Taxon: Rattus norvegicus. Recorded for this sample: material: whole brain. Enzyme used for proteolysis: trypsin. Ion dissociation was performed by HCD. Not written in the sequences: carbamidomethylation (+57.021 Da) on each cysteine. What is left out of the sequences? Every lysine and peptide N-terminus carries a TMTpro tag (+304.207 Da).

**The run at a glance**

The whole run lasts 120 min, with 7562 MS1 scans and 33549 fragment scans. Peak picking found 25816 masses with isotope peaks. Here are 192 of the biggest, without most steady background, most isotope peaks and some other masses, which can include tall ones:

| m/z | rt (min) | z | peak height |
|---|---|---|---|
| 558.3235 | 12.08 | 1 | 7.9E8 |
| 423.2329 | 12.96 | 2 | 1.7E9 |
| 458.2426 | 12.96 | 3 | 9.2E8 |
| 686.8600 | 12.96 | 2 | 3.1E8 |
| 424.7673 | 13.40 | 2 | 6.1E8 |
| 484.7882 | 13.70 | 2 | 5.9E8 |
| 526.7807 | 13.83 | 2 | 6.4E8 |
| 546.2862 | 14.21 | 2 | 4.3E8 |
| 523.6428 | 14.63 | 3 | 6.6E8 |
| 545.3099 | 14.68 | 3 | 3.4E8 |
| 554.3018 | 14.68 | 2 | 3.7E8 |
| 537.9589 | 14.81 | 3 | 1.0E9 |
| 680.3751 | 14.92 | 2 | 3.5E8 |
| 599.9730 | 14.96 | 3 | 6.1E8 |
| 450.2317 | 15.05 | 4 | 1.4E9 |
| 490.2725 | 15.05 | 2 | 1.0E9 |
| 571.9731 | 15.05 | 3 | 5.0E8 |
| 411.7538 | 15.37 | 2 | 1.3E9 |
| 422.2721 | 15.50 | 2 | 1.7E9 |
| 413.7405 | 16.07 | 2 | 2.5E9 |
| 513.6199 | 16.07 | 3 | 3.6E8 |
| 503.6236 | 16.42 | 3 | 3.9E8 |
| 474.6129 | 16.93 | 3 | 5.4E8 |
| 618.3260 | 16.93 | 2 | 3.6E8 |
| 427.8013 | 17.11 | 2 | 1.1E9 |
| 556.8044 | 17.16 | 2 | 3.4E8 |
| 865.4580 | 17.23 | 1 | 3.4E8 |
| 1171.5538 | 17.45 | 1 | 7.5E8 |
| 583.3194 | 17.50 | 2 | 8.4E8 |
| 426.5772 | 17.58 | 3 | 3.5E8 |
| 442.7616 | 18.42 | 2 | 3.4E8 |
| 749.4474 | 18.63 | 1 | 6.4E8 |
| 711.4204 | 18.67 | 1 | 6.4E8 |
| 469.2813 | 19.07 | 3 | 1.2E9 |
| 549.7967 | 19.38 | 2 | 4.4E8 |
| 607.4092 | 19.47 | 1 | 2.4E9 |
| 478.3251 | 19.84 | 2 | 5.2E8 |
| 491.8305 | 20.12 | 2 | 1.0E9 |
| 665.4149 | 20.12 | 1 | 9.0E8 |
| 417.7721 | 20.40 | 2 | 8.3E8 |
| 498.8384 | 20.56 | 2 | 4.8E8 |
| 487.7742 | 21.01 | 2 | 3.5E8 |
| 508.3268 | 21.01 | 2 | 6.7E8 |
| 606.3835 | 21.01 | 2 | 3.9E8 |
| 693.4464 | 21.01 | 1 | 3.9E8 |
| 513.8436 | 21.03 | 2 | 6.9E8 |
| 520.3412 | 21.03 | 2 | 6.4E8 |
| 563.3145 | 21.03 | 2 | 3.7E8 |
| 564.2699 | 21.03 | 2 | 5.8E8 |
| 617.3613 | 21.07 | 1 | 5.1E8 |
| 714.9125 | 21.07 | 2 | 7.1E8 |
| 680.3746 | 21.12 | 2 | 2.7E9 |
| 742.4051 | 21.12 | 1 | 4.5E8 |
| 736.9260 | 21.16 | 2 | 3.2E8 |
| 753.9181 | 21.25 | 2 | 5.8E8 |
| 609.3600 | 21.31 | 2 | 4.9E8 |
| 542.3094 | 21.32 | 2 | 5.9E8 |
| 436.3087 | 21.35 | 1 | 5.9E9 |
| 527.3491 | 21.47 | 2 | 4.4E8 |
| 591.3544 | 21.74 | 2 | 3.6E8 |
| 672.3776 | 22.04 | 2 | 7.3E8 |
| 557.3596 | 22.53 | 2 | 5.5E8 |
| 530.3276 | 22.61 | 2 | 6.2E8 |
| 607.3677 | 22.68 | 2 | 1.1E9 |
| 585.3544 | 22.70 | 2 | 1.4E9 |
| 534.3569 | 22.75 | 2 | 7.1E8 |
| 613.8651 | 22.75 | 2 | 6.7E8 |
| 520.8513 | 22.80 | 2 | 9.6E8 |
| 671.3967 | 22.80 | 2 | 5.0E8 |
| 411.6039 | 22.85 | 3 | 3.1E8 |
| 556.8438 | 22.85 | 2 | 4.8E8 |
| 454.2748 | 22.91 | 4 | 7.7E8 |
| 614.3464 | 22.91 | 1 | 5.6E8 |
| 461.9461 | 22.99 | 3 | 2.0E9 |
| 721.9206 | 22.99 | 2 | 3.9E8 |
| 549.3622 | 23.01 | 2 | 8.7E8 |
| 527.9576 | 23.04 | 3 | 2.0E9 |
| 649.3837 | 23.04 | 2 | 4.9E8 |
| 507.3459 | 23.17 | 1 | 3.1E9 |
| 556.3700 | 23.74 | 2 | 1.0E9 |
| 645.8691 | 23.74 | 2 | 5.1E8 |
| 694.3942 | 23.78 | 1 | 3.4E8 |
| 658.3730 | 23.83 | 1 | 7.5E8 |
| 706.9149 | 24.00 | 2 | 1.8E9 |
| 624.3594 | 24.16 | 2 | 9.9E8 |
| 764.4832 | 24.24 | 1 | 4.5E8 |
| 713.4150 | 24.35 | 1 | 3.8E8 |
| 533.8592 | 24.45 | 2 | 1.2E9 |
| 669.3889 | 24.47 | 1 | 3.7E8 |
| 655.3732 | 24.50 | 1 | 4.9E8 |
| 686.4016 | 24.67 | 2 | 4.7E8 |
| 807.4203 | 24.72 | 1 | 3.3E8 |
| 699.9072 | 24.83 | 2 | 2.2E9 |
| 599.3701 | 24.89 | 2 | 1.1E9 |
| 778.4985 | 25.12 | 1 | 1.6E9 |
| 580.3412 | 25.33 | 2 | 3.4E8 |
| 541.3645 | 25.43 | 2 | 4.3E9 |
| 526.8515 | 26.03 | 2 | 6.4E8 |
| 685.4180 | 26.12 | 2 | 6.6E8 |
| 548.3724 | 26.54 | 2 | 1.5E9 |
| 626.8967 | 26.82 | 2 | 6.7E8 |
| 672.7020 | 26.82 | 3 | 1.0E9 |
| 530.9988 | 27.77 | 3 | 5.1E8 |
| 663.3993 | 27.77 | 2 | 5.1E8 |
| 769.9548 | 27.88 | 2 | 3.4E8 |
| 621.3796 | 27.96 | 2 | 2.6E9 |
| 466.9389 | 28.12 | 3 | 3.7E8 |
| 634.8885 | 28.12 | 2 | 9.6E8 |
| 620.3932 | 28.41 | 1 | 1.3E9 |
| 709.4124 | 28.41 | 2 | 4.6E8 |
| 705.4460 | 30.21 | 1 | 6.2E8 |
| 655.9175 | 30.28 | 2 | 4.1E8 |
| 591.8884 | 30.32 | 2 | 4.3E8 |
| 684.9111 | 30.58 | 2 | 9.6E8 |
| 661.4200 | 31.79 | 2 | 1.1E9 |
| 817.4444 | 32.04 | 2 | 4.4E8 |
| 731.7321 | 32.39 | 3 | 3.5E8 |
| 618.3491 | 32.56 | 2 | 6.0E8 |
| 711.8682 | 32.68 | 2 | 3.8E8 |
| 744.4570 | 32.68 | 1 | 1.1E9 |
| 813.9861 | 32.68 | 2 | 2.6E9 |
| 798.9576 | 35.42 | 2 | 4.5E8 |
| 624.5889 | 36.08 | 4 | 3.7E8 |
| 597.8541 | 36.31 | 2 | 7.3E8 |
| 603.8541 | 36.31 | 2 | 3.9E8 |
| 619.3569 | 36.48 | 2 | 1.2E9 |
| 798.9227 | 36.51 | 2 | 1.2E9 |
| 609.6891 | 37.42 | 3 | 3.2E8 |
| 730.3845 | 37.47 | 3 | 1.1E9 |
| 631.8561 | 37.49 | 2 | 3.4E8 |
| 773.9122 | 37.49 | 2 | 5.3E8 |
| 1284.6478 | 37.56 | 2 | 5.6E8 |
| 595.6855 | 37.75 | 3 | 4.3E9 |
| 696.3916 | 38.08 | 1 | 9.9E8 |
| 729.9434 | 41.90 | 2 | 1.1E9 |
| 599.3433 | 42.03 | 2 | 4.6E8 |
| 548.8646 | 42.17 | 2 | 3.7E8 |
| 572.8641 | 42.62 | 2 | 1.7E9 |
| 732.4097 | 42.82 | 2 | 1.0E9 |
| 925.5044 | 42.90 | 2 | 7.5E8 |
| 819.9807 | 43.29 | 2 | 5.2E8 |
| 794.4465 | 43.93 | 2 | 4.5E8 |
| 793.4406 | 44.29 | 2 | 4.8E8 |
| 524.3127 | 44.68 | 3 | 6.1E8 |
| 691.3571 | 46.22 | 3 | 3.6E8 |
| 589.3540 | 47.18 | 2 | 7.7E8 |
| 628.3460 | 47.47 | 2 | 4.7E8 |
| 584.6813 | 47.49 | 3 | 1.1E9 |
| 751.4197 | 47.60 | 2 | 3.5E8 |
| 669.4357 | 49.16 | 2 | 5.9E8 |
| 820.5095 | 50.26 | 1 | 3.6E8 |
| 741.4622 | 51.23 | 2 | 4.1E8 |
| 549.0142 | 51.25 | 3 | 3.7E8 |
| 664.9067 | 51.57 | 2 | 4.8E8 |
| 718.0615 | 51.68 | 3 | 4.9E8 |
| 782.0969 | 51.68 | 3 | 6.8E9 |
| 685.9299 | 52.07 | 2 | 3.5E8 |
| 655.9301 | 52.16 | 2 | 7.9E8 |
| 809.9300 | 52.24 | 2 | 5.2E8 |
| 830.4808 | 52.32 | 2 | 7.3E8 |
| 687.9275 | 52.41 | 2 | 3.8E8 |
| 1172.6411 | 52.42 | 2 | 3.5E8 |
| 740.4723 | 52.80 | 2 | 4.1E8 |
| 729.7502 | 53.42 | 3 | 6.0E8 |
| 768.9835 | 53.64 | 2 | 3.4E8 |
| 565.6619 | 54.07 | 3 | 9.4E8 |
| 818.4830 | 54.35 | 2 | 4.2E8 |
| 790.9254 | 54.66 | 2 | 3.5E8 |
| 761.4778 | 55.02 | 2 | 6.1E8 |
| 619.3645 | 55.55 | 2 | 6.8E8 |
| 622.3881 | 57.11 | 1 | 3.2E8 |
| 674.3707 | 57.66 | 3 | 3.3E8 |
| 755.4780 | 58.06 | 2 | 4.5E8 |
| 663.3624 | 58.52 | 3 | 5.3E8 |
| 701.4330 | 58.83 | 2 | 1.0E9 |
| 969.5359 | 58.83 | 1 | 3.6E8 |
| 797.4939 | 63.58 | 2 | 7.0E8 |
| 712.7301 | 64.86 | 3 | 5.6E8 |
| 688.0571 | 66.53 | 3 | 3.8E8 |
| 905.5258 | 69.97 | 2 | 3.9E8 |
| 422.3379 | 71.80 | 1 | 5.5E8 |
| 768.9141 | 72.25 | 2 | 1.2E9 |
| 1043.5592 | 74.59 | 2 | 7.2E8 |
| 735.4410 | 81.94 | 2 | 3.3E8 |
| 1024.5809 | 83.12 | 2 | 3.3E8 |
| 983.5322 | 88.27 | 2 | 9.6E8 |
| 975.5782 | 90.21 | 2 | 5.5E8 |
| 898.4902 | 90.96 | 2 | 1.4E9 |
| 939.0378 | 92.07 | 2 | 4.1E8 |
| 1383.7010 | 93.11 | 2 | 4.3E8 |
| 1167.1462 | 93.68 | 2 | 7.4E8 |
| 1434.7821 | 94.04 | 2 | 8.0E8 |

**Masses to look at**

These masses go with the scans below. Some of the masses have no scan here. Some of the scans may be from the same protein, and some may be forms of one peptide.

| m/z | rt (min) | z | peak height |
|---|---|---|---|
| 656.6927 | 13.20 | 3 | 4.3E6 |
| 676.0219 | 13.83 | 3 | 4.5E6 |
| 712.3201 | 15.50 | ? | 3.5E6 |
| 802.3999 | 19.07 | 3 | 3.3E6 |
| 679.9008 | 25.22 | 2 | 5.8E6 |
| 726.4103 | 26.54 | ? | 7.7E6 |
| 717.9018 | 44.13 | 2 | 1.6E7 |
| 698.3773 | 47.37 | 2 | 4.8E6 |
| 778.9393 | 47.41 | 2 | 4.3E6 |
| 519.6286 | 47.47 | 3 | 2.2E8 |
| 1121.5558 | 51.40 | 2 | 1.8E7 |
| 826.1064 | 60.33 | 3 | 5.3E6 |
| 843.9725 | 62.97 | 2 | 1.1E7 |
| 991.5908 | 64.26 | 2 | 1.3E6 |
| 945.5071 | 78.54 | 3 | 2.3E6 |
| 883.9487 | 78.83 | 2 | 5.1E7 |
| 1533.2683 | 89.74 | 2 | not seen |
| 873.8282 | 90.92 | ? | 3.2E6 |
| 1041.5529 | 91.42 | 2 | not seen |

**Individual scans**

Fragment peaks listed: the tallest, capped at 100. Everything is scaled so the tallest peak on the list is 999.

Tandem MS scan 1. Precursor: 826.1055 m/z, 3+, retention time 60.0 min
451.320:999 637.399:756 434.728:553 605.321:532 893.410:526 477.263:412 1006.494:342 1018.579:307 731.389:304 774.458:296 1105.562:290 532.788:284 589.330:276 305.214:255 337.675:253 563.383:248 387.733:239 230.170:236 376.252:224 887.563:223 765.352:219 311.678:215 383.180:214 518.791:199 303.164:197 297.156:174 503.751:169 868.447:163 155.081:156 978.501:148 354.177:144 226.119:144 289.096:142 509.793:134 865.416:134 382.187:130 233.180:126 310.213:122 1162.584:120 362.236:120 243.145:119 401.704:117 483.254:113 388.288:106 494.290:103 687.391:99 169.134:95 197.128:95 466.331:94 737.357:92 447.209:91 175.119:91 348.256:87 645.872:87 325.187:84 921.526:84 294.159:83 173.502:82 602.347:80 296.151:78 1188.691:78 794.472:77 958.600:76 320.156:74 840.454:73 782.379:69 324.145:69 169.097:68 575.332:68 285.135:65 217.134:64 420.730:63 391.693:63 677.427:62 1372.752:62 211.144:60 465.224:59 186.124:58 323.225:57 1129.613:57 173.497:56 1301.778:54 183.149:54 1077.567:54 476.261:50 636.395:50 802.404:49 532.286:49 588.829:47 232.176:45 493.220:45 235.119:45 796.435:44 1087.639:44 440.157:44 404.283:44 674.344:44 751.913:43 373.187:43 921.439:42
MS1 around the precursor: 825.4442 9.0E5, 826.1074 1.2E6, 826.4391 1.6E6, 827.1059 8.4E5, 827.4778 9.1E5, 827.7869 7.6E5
Possible peptides:
1. GDQCQLVGPAQPFHWK, 0.99
Protein: Plectin (Plec, P30427)
Labelled peaks: 451.320: y(1)+ +K; 637.399: y(2)+ +W; 774.458: y(3)+ +H; 387.733: y(3)++; 921.526: y(4)+ +F; 1018.579: y(5)+ +P; 509.793: y(5)++; 362.236: b(1)+ +G; 477.263: b(2)+ +D; 605.321: b(3)+ +Q; 765.352: b(4)+ +C; 893.410: b(5)+ +Q; 1006.494: b(6)+ +L; 1105.562: b(7)+ +V; 1162.584: b(8)+ +G; 1129.613: y(6)-NH3+; 737.357: a(4)+; 865.416: a(5)+; 978.501: a(6)+; 1077.567: a(7)+; 226.119: int. GPA; 297.156: int. PAQ; 325.187: int. VGPA; 354.177: int. GPAQ; 373.187: int. QPF; 382.187: int. PFH; 305.214: cleaved tag

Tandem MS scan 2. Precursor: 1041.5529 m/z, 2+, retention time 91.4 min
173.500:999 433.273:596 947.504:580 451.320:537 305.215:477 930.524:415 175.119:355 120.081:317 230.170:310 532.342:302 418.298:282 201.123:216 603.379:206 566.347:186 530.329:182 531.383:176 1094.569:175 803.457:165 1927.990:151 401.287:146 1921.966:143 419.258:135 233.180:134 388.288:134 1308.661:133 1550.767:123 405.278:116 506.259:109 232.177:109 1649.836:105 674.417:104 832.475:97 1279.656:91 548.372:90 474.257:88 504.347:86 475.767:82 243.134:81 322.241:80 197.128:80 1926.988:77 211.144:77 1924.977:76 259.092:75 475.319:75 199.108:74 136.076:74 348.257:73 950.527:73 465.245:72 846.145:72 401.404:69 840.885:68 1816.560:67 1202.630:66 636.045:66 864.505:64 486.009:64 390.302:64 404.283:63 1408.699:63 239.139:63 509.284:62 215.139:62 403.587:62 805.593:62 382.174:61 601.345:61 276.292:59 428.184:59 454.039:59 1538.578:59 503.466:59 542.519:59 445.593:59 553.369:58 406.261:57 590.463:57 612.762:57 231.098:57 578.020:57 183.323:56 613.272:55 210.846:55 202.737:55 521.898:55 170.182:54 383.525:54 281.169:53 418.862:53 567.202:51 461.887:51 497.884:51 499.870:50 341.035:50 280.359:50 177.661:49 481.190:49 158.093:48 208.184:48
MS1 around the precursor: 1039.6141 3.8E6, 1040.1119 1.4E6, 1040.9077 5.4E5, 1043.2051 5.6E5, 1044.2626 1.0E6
Possible peptides:
1. QVAAEFSDAVTEEILR, 0.99
Protein: Prolyl 3-hydroxylase OGFOD1 (Ogfod1, A0ABK0M6J4)
Labelled peaks: 175.119: y(1)+ +R; 401.287: y(3)+ +IL; 530.329: y(4)+ +E; 930.524: y(8)+; 1279.656: y(11)+ +FSD; 1408.699: y(12)+ +E; 1550.767: y(14)+ +AA; 1649.836: y(15)+ +V; 433.273: b(1)+ +Q; 532.342: b(2)+ +V; 603.379: b(3)+ +A; 674.417: b(4)+ +A; 803.457: b(5)+ +E; 950.527: b(6)+ +F; 158.093: y(1)-NH3+; 405.278: a(1)+; 504.347: a(2)+; 120.081: F immonium; 305.215: cleaved tag

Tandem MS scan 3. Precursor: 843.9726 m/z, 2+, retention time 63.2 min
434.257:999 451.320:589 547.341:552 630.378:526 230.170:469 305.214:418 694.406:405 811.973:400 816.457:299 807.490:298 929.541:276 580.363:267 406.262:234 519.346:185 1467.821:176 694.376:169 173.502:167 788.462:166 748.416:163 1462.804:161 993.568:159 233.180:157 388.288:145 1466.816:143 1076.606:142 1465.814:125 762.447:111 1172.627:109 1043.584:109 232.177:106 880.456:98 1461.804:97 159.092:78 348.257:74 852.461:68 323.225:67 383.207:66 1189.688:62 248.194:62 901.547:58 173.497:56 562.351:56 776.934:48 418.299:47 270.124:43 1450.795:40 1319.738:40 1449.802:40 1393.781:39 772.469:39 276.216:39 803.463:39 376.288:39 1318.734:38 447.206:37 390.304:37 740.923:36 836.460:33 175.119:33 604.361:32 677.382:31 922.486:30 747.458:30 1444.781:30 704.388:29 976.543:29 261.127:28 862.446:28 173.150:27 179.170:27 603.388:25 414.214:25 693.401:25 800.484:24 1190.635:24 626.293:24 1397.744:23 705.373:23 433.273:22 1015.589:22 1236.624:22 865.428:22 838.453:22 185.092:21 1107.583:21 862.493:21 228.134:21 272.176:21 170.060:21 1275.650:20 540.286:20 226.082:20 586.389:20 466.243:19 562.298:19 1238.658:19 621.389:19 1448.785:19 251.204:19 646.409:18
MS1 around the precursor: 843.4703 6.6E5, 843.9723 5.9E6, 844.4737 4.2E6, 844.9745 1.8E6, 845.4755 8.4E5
Possible peptides:
1. ELM(+15.99)WLNEK, 0.99
Protein: Plectin (Plec, P30427)
Labelled peaks: 451.320: y(1)+ +K; 580.363: y(2)+ +E; 694.406: y(3)+ +N; 807.490: y(4)+ +L; 993.568: y(5)+ +W; 434.257: b(1)+ +E; 547.341: b(2)+ +L; 694.376: b(3)+ +M(+15.99); 880.456: b(4)+ +W; 1107.583: b(6)+ +LN; 1236.624: b(7)+ +E; 562.351: y(2)-H2O+; 677.382: y(3)-NH3+; 976.543: y(5)-NH3+; 1076.606: y(6)-CH4SO+; 562.298: y(6)-NH3++; 1189.688: y(7)-CH4SO+; 630.378: b(3)-CH4SO+; 816.457: b(4)-CH4SO+; 862.446: b(4)-H2O+; 929.541: b(5)-CH4SO+; 1043.584: b(6)-CH4SO+; 1172.627: b(7)-CH4SO+; 406.262: a(1)+; 519.346: a(2)+; 852.461: a(4)+; 811.973: precursor-CH4SO++; 414.214: int. WLN; 447.206: int. LM(+15.99)W; 159.092: W immonium; 305.214: cleaved tag

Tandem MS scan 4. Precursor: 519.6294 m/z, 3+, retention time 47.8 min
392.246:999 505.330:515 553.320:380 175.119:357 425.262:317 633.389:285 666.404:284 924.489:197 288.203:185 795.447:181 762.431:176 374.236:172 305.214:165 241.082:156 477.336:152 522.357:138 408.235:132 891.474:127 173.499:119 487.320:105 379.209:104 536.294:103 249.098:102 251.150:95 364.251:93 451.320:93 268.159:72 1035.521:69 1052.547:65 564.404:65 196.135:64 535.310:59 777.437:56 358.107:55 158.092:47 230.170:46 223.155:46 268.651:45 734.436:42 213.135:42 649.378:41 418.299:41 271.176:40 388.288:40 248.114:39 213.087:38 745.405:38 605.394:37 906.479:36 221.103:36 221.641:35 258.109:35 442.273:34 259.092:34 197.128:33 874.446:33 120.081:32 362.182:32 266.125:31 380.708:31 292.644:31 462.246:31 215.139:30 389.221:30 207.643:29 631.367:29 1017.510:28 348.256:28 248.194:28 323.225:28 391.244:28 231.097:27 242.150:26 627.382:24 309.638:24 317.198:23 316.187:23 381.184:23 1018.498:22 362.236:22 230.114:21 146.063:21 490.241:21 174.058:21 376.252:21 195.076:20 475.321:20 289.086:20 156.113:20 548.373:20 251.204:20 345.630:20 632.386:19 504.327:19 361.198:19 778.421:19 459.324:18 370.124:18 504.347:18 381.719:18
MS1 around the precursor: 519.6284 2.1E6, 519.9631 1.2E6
Possible peptides:
1. SIQEELQHLR, 0.99
Protein: Plectin (Plec, P30427)
Labelled peaks: 175.119: y(1)+ +R; 288.203: y(2)+ +L; 425.262: y(3)+ +H; 213.135: y(3)++; 553.320: y(4)+ +Q; 666.404: y(5)+ +L; 795.447: y(6)+ +E; 924.489: y(7)+ +E; 1052.547: y(8)+ +Q; 392.246: b(1)+ +S; 505.330: b(2)+ +I; 633.389: b(3)+ +Q; 762.431: b(4)+ +E; 891.474: b(5)+ +E; 158.092: y(1)-NH3+; 271.176: y(2)-NH3+; 408.235: y(3)-NH3+; 535.310: y(4)-H2O+; 536.294: y(4)-NH3+; 268.651: y(4)-NH3++; 649.378: y(5)-NH3+; 777.437: y(6)-H2O+; 778.421: y(6)-NH3+; 389.221: y(6)-H2O++; 906.479: y(7)-H2O+; 1035.521: y(8)-NH3+; 487.320: b(2)-H2O+; 745.405: b(4)-NH3+; 874.446: b(5)-NH3+; 364.251: a(1)+; 477.336: a(2)+; 605.394: a(3)+; 734.436: a(4)+; 223.155: int. HL-CO; 230.114: int. QE-CO; 231.097: int. EE-CO; 241.082: int. EE-H2O; 242.150: int. IQ; 251.150: int. HL; 258.109: int. QE; 259.092: int. EE; 266.125: int. QH; 379.209: int. LQH; 305.214: cleaved tag

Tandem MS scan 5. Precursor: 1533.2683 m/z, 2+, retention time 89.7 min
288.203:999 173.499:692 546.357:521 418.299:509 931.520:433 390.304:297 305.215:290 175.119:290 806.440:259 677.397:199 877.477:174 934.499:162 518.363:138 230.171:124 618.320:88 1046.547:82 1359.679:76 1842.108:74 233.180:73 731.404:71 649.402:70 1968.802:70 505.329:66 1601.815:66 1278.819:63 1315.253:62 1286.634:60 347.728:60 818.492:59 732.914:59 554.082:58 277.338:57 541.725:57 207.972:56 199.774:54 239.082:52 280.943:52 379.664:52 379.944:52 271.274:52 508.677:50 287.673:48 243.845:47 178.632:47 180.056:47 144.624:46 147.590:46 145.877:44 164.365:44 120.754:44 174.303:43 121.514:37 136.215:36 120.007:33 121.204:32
Possible peptides:
1. LQMEAGLCEEQLNQADSLLQSDIR, 0.99
Protein: a variant or close relative of Plectin (Plec, P30427)
Labelled peaks: 175.119: y(1)+ +R; 288.203: y(2)+ +I; 618.320: y(5)+ +QSD; 731.404: y(6)+ +L; 931.520: y(8)+ +SL; 1046.547: y(9)+ +D; 1359.679: y(12)+ +NQA; 418.299: b(1)+ +L; 546.357: b(2)+ +Q; 677.397: b(3)+ +M; 806.440: b(4)+ +E; 877.477: b(5)+ +A; 934.499: b(6)+ +G; 390.304: a(1)+; 518.363: a(2)+; 649.402: a(3)+; 305.215: cleaved tag

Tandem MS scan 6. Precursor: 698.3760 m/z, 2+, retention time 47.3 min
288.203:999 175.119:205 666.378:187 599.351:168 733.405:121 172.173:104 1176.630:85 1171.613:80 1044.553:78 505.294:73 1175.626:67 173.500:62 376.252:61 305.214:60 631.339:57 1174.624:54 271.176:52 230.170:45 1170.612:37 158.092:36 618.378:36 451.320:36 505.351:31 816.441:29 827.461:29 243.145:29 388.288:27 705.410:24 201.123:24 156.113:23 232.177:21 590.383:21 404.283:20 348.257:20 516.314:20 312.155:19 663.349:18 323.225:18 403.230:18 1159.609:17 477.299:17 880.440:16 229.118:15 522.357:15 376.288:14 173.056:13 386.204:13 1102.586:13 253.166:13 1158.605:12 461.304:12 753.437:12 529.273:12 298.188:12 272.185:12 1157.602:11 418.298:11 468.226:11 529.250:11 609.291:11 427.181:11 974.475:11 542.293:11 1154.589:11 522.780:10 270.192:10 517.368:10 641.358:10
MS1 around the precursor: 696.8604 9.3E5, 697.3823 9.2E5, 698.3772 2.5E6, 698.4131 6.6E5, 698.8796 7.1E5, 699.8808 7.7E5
Possible peptides:
1. AEIDM(+15.99)LDIR, 0.99
Protein: Annexin (Anxa4, A0A0G2K4E9)
Labelled peaks: 175.119: y(1)+ +R; 288.203: y(2)+ +I; 403.230: y(3)+ +D; 516.314: y(4)+ +L; 663.349: y(5)+ +M(+15.99); 376.252: b(1)+ +A; 505.294: b(2)+ +E; 618.378: b(3)+ +I; 733.405: b(4)+ +D; 880.440: b(5)+ +M(+15.99); 158.092: y(1)-NH3+; 270.192: y(2)-H2O+; 271.176: y(2)-NH3+; 386.204: y(3)-NH3+; 599.351: y(5)-CH4SO+; 827.461: y(7)-CH4SO+; 816.441: b(5)-CH4SO+; 1044.553: b(7)-CH4SO+; 348.257: a(1)+; 477.299: a(2)+; 590.383: a(3)+; 705.410: a(4)+; 666.378: precursor-CH4SO++; 201.123: int. ID-CO; 229.118: int. ID; 305.214: cleaved tag

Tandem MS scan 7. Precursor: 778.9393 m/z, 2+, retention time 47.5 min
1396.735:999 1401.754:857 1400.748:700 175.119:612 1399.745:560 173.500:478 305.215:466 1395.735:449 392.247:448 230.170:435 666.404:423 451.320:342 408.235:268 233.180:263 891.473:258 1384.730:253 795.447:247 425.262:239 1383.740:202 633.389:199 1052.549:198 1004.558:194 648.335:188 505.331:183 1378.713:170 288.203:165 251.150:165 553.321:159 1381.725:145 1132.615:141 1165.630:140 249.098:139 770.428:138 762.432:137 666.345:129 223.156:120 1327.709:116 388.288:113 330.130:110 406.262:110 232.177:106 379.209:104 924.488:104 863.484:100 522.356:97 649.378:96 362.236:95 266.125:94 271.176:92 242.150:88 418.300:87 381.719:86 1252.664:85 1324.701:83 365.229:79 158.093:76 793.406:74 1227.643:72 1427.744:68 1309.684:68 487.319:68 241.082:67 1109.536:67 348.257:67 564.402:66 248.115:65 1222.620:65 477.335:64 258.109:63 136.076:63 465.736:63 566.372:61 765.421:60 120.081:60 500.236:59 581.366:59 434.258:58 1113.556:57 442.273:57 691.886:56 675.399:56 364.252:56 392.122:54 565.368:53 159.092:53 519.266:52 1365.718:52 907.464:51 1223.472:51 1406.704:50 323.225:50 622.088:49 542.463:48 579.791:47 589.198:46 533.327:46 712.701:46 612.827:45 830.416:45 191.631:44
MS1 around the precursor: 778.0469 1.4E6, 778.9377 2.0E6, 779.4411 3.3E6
The same neutral mass as scan 4, at another charge and at about the same time. Recurring here: that scan's y(1)+, y(2)+, y(3)+, y(4)+, y(5)+, y(6)+, y(7)+ and y(8)+.
Possible peptides:
1. SIQEELQHLR, 0.99
Protein: Plectin (Plec, P30427)
Labelled peaks: 175.119: y(1)+ +R; 288.203: y(2)+ +L; 425.262: y(3)+ +H; 553.321: y(4)+ +Q; 666.404: y(5)+ +L; 795.447: y(6)+ +E; 924.488: y(7)+ +E; 1052.549: y(8)+ +Q; 1165.630: y(9)+ +I; 392.247: b(1)+ +S; 505.331: b(2)+ +I; 633.389: b(3)+ +Q; 762.432: b(4)+ +E; 891.473: b(5)+ +E; 1004.558: b(6)+ +L; 1132.615: b(7)+ +Q; 691.886: b(9)++ +HL; 158.093: y(1)-NH3+; 271.176: y(2)-NH3+; 408.235: y(3)-NH3+; 649.378: y(5)-NH3+; 907.464: y(7)-NH3+; 487.319: b(2)-H2O+; 364.252: a(1)+; 477.335: a(2)+; 863.484: a(5)+; 770.428: precursor-NH3++; 379.209: int. LQH; 500.236: int. IQEE; 305.215: cleaved tag

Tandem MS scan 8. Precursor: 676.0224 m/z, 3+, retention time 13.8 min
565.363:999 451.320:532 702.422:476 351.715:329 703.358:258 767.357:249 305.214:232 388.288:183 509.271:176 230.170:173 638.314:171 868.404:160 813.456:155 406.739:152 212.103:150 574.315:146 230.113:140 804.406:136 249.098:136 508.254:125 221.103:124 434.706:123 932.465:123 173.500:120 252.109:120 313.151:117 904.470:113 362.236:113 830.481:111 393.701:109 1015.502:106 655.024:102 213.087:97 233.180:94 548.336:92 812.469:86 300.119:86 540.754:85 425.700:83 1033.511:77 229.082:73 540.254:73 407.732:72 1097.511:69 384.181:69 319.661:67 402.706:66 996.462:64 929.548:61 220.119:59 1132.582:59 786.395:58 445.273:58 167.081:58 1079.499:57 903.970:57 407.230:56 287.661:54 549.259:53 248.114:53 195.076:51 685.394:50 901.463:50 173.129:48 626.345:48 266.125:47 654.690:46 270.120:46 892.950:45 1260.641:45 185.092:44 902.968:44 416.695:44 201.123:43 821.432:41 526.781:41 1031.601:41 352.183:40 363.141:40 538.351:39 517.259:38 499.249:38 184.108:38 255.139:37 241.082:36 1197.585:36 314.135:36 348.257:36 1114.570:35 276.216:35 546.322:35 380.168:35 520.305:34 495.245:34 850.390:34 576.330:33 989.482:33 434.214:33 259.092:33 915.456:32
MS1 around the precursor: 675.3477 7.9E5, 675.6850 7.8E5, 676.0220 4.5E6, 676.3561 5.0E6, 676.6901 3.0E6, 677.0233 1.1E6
Possible peptides:
1. GM(+15.99)EETQTVQHNK, 0.99
Protein: VPS37B subunit of ESCRT-I (Vps37b, D3ZU64)
Labelled peaks: 451.320: y(1)+ +K; 565.363: y(2)+ +N; 702.422: y(3)+ +H; 351.715: y(3)++; 830.481: y(4)+ +Q; 929.548: y(5)+ +V; 362.236: b(1)+ +G; 509.271: b(2)+ +M(+15.99); 638.314: b(3)+ +E; 767.357: b(4)+ +E; 868.404: b(5)+ +T; 996.462: b(6)+ +Q; 1097.511: b(7)+ +T; 548.336: y(2)-NH3+; 685.394: y(3)-NH3+; 812.469: y(4)-H2O+; 813.456: y(4)-NH3+; 407.230: y(4)-NH3++; 445.273: b(2)-CH4SO+; 574.315: b(3)-CH4SO+; 703.358: b(4)-CH4SO+; 804.406: b(5)-CH4SO+; 850.390: b(5)-H2O+; 932.465: b(6)-CH4SO+; 1033.511: b(7)-CH4SO+; 1079.499: b(7)-H2O+; 1132.582: b(8)-CH4SO+; 1260.641: b(9)-CH4SO+; 654.690: precursor-CH4SO+++; 380.168: int. QHN; 305.214: cleaved tag; 655.024: precursor-CH4SO+++ M+1

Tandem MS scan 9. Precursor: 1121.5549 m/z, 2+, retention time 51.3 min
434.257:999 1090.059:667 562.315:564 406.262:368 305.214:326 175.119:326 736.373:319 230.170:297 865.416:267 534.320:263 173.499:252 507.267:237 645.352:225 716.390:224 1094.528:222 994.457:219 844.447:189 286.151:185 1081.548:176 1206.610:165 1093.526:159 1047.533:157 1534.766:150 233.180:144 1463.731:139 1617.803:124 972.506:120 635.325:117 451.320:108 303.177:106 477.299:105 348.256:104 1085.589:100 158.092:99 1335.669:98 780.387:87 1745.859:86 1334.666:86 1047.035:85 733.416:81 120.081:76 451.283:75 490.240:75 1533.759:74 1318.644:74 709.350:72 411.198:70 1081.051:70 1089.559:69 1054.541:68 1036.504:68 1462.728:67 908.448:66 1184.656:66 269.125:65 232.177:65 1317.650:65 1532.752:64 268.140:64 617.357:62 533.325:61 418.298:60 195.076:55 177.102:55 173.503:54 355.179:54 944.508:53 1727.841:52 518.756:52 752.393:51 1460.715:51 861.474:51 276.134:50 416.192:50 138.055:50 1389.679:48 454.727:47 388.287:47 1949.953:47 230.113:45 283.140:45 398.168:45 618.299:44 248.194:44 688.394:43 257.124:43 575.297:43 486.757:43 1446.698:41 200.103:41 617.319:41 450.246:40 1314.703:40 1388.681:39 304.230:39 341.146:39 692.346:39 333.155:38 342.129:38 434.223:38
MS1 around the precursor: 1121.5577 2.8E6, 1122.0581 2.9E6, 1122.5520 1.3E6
Possible peptides:
1. EQM(+15.99)AQQLVEETQGFQR, 0.99
Protein: Plectin (Plec, P30427)
Labelled peaks: 175.119: y(1)+ +R; 303.177: y(2)+ +Q; 450.246: y(3)+ +F; 507.267: y(4)+ +G; 635.325: y(5)+ +Q; 736.373: y(6)+ +T; 865.416: y(7)+ +E; 994.457: y(8)+ +E; 1093.526: y(9)+ +V; 1206.610: y(10)+ +L; 1334.666: y(11)+ +Q; 1462.728: y(12)+ +Q; 1533.759: y(13)+ +A; 434.257: b(1)+ +E; 562.315: b(2)+ +Q; 709.350: b(3)+ +M(+15.99); 780.387: b(4)+ +A; 908.448: b(5)+ +Q; 1036.504: b(6)+ +Q; 158.092: y(1)-NH3+; 286.151: y(2)-NH3+; 490.240: y(4)-NH3+; 618.299: y(5)-NH3+; 1317.650: y(11)-NH3+; 645.352: b(3)-CH4SO+; 716.390: b(4)-CH4SO+; 844.447: b(5)-CH4SO+; 972.506: b(6)-CH4SO+; 1085.589: b(7)-CH4SO+; 1184.656: b(8)-CH4SO+; 406.262: a(1)+; 534.320: a(2)+; 752.393: a(4)+; 1089.559: precursor-CH4SO++; 200.103: int. AQ; 230.113: int. TQ; 257.124: int. QQ; 276.134: int. FQ; 333.155: int. QGF; 120.081: F immonium; 305.214: cleaved tag; 1318.644: y(11)-NH3+ M+1; 1335.669: y(11)+ M+1

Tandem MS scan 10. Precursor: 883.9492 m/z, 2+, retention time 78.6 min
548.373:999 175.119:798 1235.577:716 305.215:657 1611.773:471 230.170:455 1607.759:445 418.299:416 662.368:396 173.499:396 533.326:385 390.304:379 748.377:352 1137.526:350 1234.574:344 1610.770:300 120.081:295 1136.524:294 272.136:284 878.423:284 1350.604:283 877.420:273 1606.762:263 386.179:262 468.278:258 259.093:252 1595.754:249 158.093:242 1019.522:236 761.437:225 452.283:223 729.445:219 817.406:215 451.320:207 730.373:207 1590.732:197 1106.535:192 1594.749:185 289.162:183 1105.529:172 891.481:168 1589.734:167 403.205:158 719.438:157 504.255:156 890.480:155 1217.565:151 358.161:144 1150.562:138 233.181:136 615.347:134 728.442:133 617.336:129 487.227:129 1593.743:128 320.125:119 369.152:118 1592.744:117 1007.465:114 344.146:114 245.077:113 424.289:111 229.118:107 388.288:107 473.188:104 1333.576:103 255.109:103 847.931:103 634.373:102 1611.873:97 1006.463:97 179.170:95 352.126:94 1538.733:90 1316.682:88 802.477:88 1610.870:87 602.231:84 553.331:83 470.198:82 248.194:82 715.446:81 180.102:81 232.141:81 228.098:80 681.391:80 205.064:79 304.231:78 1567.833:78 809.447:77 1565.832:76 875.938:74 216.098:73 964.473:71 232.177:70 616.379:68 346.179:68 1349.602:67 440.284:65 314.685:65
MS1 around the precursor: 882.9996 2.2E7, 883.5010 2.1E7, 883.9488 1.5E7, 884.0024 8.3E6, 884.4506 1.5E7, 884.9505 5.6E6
Possible peptides:
1. IDEVEEMLTNNR, 0.99
Protein: NADH dehydrogenase [ubiquinone] iron-sulfur protein 2, mitochondrial (Ndufs2, Q641Y2)
Labelled peaks: 175.119: y(1)+ +R; 289.162: y(2)+ +N; 403.205: y(3)+ +N; 504.255: y(4)+ +T; 617.336: y(5)+ +L; 748.377: y(6)+ +M; 877.420: y(7)+ +E; 1006.463: y(8)+ +E; 1105.529: y(9)+ +V; 1234.574: y(10)+ +E; 1349.602: y(11)+ +D; 418.299: b(1)+ +I; 533.326: b(2)+ +D; 662.368: b(3)+ +E; 761.437: b(4)+ +V; 890.480: b(5)+ +E; 1019.522: b(6)+ +E; 1150.562: b(7)+ +M; 158.093: y(1)-NH3+; 272.136: y(2)-NH3+; 386.179: y(3)-NH3+; 487.227: y(4)-NH3+; 730.373: y(6)-H2O+; 390.304: a(1)+; 634.373: a(3)+; 344.146: int. DEV; 346.179: int. MLT; 358.161: int. EVE; 473.188: int. DEVE; 305.215: cleaved tag; 878.423: y(7)+ M+1; 891.481: b(5)+ M+1; 1007.465: y(8)+ M+1; 1106.535: y(9)+ M+1

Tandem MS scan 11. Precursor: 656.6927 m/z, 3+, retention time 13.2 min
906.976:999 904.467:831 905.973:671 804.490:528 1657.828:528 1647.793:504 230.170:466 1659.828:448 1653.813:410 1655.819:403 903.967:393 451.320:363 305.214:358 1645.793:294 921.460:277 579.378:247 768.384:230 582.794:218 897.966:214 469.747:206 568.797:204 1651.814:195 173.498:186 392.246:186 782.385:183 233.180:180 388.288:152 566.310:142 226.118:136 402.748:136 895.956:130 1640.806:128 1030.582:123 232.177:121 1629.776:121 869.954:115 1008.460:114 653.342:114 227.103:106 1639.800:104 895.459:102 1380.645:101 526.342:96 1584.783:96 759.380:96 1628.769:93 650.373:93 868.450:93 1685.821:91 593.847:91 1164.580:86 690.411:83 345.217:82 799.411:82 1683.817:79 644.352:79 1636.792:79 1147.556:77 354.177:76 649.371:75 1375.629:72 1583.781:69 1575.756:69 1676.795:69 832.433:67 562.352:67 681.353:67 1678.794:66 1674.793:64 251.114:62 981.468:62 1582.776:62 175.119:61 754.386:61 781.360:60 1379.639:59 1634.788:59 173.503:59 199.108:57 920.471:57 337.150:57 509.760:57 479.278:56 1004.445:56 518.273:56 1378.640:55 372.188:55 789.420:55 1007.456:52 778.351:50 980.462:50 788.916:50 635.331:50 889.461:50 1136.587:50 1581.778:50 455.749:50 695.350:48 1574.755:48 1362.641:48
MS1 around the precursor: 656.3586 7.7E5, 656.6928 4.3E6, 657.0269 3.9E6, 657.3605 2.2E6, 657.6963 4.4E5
Possible peptides:
1. SSSSERPEPQQK, 0.99
Protein: non-specific serine/threonine protein kinase (Srpk2, A0A8I5ZPE5)
Labelled peaks: 451.320: y(1)+ +K; 579.378: y(2)+ +Q; 804.490: y(4)+ +PQ; 402.748: y(4)++; 1030.582: y(6)+ +PE; 593.847: y(7)++ +R; 788.916: y(11)++; 392.246: b(1)+ +S; 479.278: b(2)+ +S; 566.310: b(3)+ +S; 653.342: b(4)+ +S; 782.385: b(5)+ +E; 469.747: b(6)++ +R; 518.273: b(7)++ +P; 1164.580: b(8)+ +E; 582.794: b(8)++; 695.350: b(10)++ +PQ; 759.380: b(11)++ +Q; 562.352: y(2)-NH3+; 690.411: y(3)-NH3+; 635.331: b(4)-H2O+; 920.471: b(6)-H2O+; 921.460: b(6)-NH3+; 509.760: b(7)-NH3++; 1147.556: b(8)-NH3+; 754.386: a(5)+; 1136.587: a(8)+; 354.177: int. PQQ; 305.214: cleaved tag; 789.420: y(11)++ M+1

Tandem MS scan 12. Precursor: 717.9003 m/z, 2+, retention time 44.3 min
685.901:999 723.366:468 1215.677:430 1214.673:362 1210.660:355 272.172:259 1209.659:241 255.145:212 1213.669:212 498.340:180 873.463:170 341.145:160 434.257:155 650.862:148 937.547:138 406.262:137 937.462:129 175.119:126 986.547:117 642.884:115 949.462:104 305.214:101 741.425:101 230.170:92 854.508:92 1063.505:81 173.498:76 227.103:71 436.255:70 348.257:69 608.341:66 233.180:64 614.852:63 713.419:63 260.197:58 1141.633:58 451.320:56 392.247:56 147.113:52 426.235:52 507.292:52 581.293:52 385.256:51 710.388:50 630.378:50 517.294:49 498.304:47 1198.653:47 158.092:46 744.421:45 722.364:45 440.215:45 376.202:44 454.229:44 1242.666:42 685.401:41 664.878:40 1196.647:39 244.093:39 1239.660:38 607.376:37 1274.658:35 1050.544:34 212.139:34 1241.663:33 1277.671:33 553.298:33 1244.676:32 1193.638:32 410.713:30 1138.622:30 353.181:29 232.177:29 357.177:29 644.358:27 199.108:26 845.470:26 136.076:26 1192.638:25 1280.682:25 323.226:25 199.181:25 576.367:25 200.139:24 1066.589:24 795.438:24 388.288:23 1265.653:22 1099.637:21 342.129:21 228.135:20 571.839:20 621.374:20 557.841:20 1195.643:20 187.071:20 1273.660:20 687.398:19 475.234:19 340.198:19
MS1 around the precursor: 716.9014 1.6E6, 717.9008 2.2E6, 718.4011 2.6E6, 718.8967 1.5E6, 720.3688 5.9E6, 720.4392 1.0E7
Possible peptides:
1. EM(+15.99)LGGEIIPR, 0.99
Protein: Damage-specific DNA binding protein 1 (Ddb1, A0ABK0LHY0)
Labelled peaks: 175.119: y(1)+ +R; 272.172: y(2)+ +P; 385.256: y(3)+ +I; 498.340: y(4)+ +I; 741.425: y(7)+ +GGE; 854.508: y(8)+ +L; 434.257: b(1)+ +E; 581.293: b(2)+ +M(+15.99); 937.462: b(6)+; 1050.544: b(7)+ +I; 158.092: y(1)-NH3+; 255.145: y(2)-NH3+; 937.547: y(9)-CH4SO+; 517.294: b(2)-CH4SO+; 630.378: b(3)-CH4SO+; 687.398: b(4)-CH4SO+; 744.421: b(5)-CH4SO+; 873.463: b(6)-CH4SO+; 986.547: b(7)-CH4SO+; 1099.637: b(8)-CH4SO+; 1242.666: b(9)-H2O+; 406.262: a(1)+; 553.298: a(2)+; 685.901: precursor-CH4SO++; 305.214: cleaved tag

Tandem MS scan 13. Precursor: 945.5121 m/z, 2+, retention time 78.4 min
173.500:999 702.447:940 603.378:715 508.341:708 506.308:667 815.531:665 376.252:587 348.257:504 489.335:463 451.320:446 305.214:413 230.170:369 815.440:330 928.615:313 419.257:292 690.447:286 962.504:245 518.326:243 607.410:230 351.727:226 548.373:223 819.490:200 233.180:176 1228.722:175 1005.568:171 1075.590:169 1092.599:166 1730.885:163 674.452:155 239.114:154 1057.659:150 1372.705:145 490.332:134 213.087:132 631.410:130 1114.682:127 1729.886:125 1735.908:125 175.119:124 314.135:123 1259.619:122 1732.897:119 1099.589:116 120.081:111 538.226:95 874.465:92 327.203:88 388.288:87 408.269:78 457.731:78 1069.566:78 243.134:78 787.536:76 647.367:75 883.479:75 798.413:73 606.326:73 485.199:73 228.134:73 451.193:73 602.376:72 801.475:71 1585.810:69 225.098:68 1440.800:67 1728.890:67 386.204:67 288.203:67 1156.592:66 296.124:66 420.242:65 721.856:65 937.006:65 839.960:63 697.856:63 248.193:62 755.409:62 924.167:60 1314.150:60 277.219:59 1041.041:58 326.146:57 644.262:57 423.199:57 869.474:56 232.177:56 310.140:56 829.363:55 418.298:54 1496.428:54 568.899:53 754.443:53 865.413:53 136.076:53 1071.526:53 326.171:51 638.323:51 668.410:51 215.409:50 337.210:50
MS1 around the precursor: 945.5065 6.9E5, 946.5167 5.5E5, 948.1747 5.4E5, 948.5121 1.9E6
Possible peptides:
1. NVLCGNIPPDLFAR, 0.99
Protein: Transcription elongation factor A protein 1 (Tcea1, Q4KLL0)
Labelled peaks: 175.119: y(1)+ +R; 506.308: y(4)+ +LFA; 815.440: y(7)+ +PPD; 1099.589: y(10)+ +GNI; 1259.619: y(11)+ +C; 1372.705: y(12)+ +L; 419.257: b(1)+ +N; 518.326: b(2)+ +V; 631.410: b(3)+ +L; 962.504: b(6)+ +CGN; 1075.590: b(7)+ +I; 798.413: y(7)-NH3+; 490.332: a(2)+; 937.006: precursor-NH3++; 120.081: F immonium; 305.214: cleaved tag
Further peaks fit a co-eluting peptide: AINVLLEGNPDTHSWEM(+15.99)VGK, 3+, precursor 945.51. Ions: 451.320: y(1)+; 489.335: b(2)+; 508.341: y(2)+; 603.378: b(3)+; 607.410: y(3)+; 702.447: b(4)+; 754.443: y(4)+; 815.531: b(5)+; 928.615: b(6)+; 1057.659: b(7)+; 1069.566: y(6)+; 1114.682: b(8)+; 1156.592: y(7)+; 1228.722: b(9)+; 1440.800: b(11)+

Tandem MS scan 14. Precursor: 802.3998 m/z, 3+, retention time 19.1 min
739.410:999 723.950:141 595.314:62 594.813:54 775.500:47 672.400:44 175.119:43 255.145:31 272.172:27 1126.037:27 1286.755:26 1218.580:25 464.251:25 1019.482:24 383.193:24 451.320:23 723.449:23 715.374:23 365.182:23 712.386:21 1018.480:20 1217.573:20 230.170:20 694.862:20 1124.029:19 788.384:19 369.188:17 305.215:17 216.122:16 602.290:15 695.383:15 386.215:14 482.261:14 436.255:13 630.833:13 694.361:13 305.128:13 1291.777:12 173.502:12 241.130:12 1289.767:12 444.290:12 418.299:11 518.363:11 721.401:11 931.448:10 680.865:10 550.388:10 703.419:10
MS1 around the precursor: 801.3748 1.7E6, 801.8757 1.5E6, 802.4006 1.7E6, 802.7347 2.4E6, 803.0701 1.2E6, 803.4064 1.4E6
Possible peptides:
1. RPEEGTVDAQSSELSENPR, 0.90
Protein: Inositol-trisphosphate 3-kinase B (Itpkb, P42335)
Labelled peaks: 175.119: y(1)+ +R; 272.172: y(2)+ +P; 386.215: y(3)+ +N; 602.290: y(5)+ +SE; 715.374: y(6)+ +L; 931.448: y(8)+ +SE; 1018.480: y(9)+ +S; 1217.573: y(11)+ +AQ; 594.813: b(8)++; 694.361: b(10)++ +AQ; 255.145: y(2)-NH3+; 369.188: y(3)-NH3+; 305.215: cleaved tag; 595.314: b(8)++ M+1; 694.862: b(10)++ M+1; 1019.482: y(9)+ M+1; 1218.580: y(11)+ M+1

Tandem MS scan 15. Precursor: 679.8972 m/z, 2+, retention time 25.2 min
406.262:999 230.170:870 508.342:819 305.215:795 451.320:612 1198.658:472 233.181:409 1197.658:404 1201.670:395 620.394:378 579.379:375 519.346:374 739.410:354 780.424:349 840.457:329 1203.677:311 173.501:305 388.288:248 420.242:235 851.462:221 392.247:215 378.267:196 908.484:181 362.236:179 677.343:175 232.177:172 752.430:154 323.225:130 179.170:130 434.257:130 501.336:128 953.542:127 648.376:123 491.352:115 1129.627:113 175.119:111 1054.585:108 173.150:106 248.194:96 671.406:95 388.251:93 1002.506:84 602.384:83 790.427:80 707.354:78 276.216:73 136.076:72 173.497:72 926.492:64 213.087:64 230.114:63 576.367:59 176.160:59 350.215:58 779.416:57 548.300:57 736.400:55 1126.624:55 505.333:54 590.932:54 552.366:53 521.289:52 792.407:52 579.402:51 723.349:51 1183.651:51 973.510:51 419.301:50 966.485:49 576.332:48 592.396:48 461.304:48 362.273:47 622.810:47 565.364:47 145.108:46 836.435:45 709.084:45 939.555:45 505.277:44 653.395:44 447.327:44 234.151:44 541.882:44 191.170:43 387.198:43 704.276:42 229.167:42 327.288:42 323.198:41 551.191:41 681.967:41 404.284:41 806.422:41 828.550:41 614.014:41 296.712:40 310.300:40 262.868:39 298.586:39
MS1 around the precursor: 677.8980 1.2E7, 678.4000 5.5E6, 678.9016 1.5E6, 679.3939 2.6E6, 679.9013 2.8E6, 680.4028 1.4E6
Possible peptides:
1. TLTCAGK, 0.90
Protein: Transmembrane protein 181 (Tmem181, A0A8I6GD86)
Labelled peaks: 451.320: y(1)+ +K; 508.342: y(2)+ +G; 579.379: y(3)+ +A; 739.410: y(4)+ +C; 840.457: y(5)+ +T; 953.542: y(6)+ +L; 406.262: b(1)+ +T; 519.346: b(2)+ +L; 620.394: b(3)+ +T; 780.424: b(4)+ +C; 851.462: b(5)+ +A; 908.484: b(6)+ +G; 501.336: b(2)-H2O+; 602.384: b(3)-H2O+; 378.267: a(1)+; 491.352: a(2)+; 592.396: a(3)+; 752.430: a(4)+; 305.215: cleaved tag

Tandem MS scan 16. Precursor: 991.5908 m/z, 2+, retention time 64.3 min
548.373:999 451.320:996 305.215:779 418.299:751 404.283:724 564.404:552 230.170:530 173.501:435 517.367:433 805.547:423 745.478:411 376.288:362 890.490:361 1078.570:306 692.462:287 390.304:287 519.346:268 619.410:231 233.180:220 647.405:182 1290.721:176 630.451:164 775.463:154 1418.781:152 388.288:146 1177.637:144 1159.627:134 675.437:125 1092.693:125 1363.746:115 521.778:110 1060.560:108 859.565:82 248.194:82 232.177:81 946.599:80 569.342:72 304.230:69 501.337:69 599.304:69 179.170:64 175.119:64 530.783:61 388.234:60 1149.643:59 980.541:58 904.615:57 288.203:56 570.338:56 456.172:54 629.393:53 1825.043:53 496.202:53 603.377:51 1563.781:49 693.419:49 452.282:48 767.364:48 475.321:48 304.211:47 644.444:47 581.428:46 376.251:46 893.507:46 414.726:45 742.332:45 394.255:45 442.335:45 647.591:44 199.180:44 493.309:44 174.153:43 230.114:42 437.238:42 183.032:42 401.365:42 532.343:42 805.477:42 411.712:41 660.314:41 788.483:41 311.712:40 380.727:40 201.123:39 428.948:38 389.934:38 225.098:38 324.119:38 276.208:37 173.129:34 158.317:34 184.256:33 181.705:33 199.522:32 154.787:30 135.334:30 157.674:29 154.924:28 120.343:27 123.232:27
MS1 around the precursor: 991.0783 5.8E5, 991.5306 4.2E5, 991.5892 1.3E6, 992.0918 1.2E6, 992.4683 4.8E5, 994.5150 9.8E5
Possible peptides:
1. LTQQDTSVLQLK, 0.99
Protein: Dixin (Dixdc1, Q2VUH7)
Labelled peaks: 451.320: y(1)+ +K; 564.404: y(2)+ +L; 692.462: y(3)+ +Q; 805.547: y(4)+ +L; 904.615: y(5)+ +V; 1092.693: y(7)+ +TS; 418.299: b(1)+ +L; 519.346: b(2)+ +T; 647.405: b(3)+ +Q; 775.463: b(4)+ +Q; 890.490: b(5)+ +D; 1078.570: b(7)+ +TS; 1177.637: b(8)+ +V; 1290.721: b(9)+ +L; 1418.781: b(10)+ +Q; 675.437: y(3)-NH3+; 501.337: b(2)-H2O+; 629.393: b(3)-H2O+; 1060.560: b(7)-H2O+; 1159.627: b(8)-H2O+; 390.304: a(1)+; 619.410: a(3)+; 1149.643: a(8)+; 230.114: int. TQ; 305.215: cleaved tag

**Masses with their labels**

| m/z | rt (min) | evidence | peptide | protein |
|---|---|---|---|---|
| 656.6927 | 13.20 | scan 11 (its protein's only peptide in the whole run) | SSSSERPEPQQK | Srpk2 (rests on one peptide) |
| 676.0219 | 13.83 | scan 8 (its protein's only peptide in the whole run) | GM(+15.99)EETQTVQHNK | Vps37b (rests on one peptide) |
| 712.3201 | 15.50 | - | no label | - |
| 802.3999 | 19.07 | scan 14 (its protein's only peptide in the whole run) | RPEEGTVDAQSSELSENPR | Itpkb (rests on one peptide) |
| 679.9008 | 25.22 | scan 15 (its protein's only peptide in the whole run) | TLTCAGK | Tmem181 (rests on one peptide) |
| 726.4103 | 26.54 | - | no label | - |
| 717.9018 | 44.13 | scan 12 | EM(+15.99)LGGEIIPR | Ddb1 |
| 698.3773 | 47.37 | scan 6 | AEIDM(+15.99)LDIR | Anxa4 |
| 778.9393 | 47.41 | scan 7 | SIQEELQHLR | Plec |
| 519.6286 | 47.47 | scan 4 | SIQEELQHLR | Plec |
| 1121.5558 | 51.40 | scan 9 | EQM(+15.99)AQQLVEETQGFQR | Plec |
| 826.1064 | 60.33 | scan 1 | GDQCQLVGPAQPFHWK | Plec |
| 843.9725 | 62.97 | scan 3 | ELM(+15.99)WLNEK | Plec |
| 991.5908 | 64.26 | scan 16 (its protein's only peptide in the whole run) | LTQQDTSVLQLK | Dixdc1 (rests on one peptide) |
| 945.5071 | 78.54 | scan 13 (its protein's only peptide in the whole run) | NVLCGNIPPDLFAR | Tcea1 (rests on one peptide) |
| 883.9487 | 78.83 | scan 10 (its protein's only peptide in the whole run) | IDEVEEMLTNNR | Ndufs2 (rests on one peptide) |
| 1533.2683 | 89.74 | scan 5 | LQMEAGLCEEQLNQADSLLQSDIR | a variant or close relative of Plec |
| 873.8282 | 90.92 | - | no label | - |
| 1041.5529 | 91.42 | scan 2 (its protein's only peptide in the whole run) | QVAAEFSDAVTEEILR | Ogfod1 (rests on one peptide) |

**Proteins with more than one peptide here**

- Scans 1, 3, 4, 5, 7 and 9: 5 peptides of Plectin (Plec, P30427) or of its close relatives.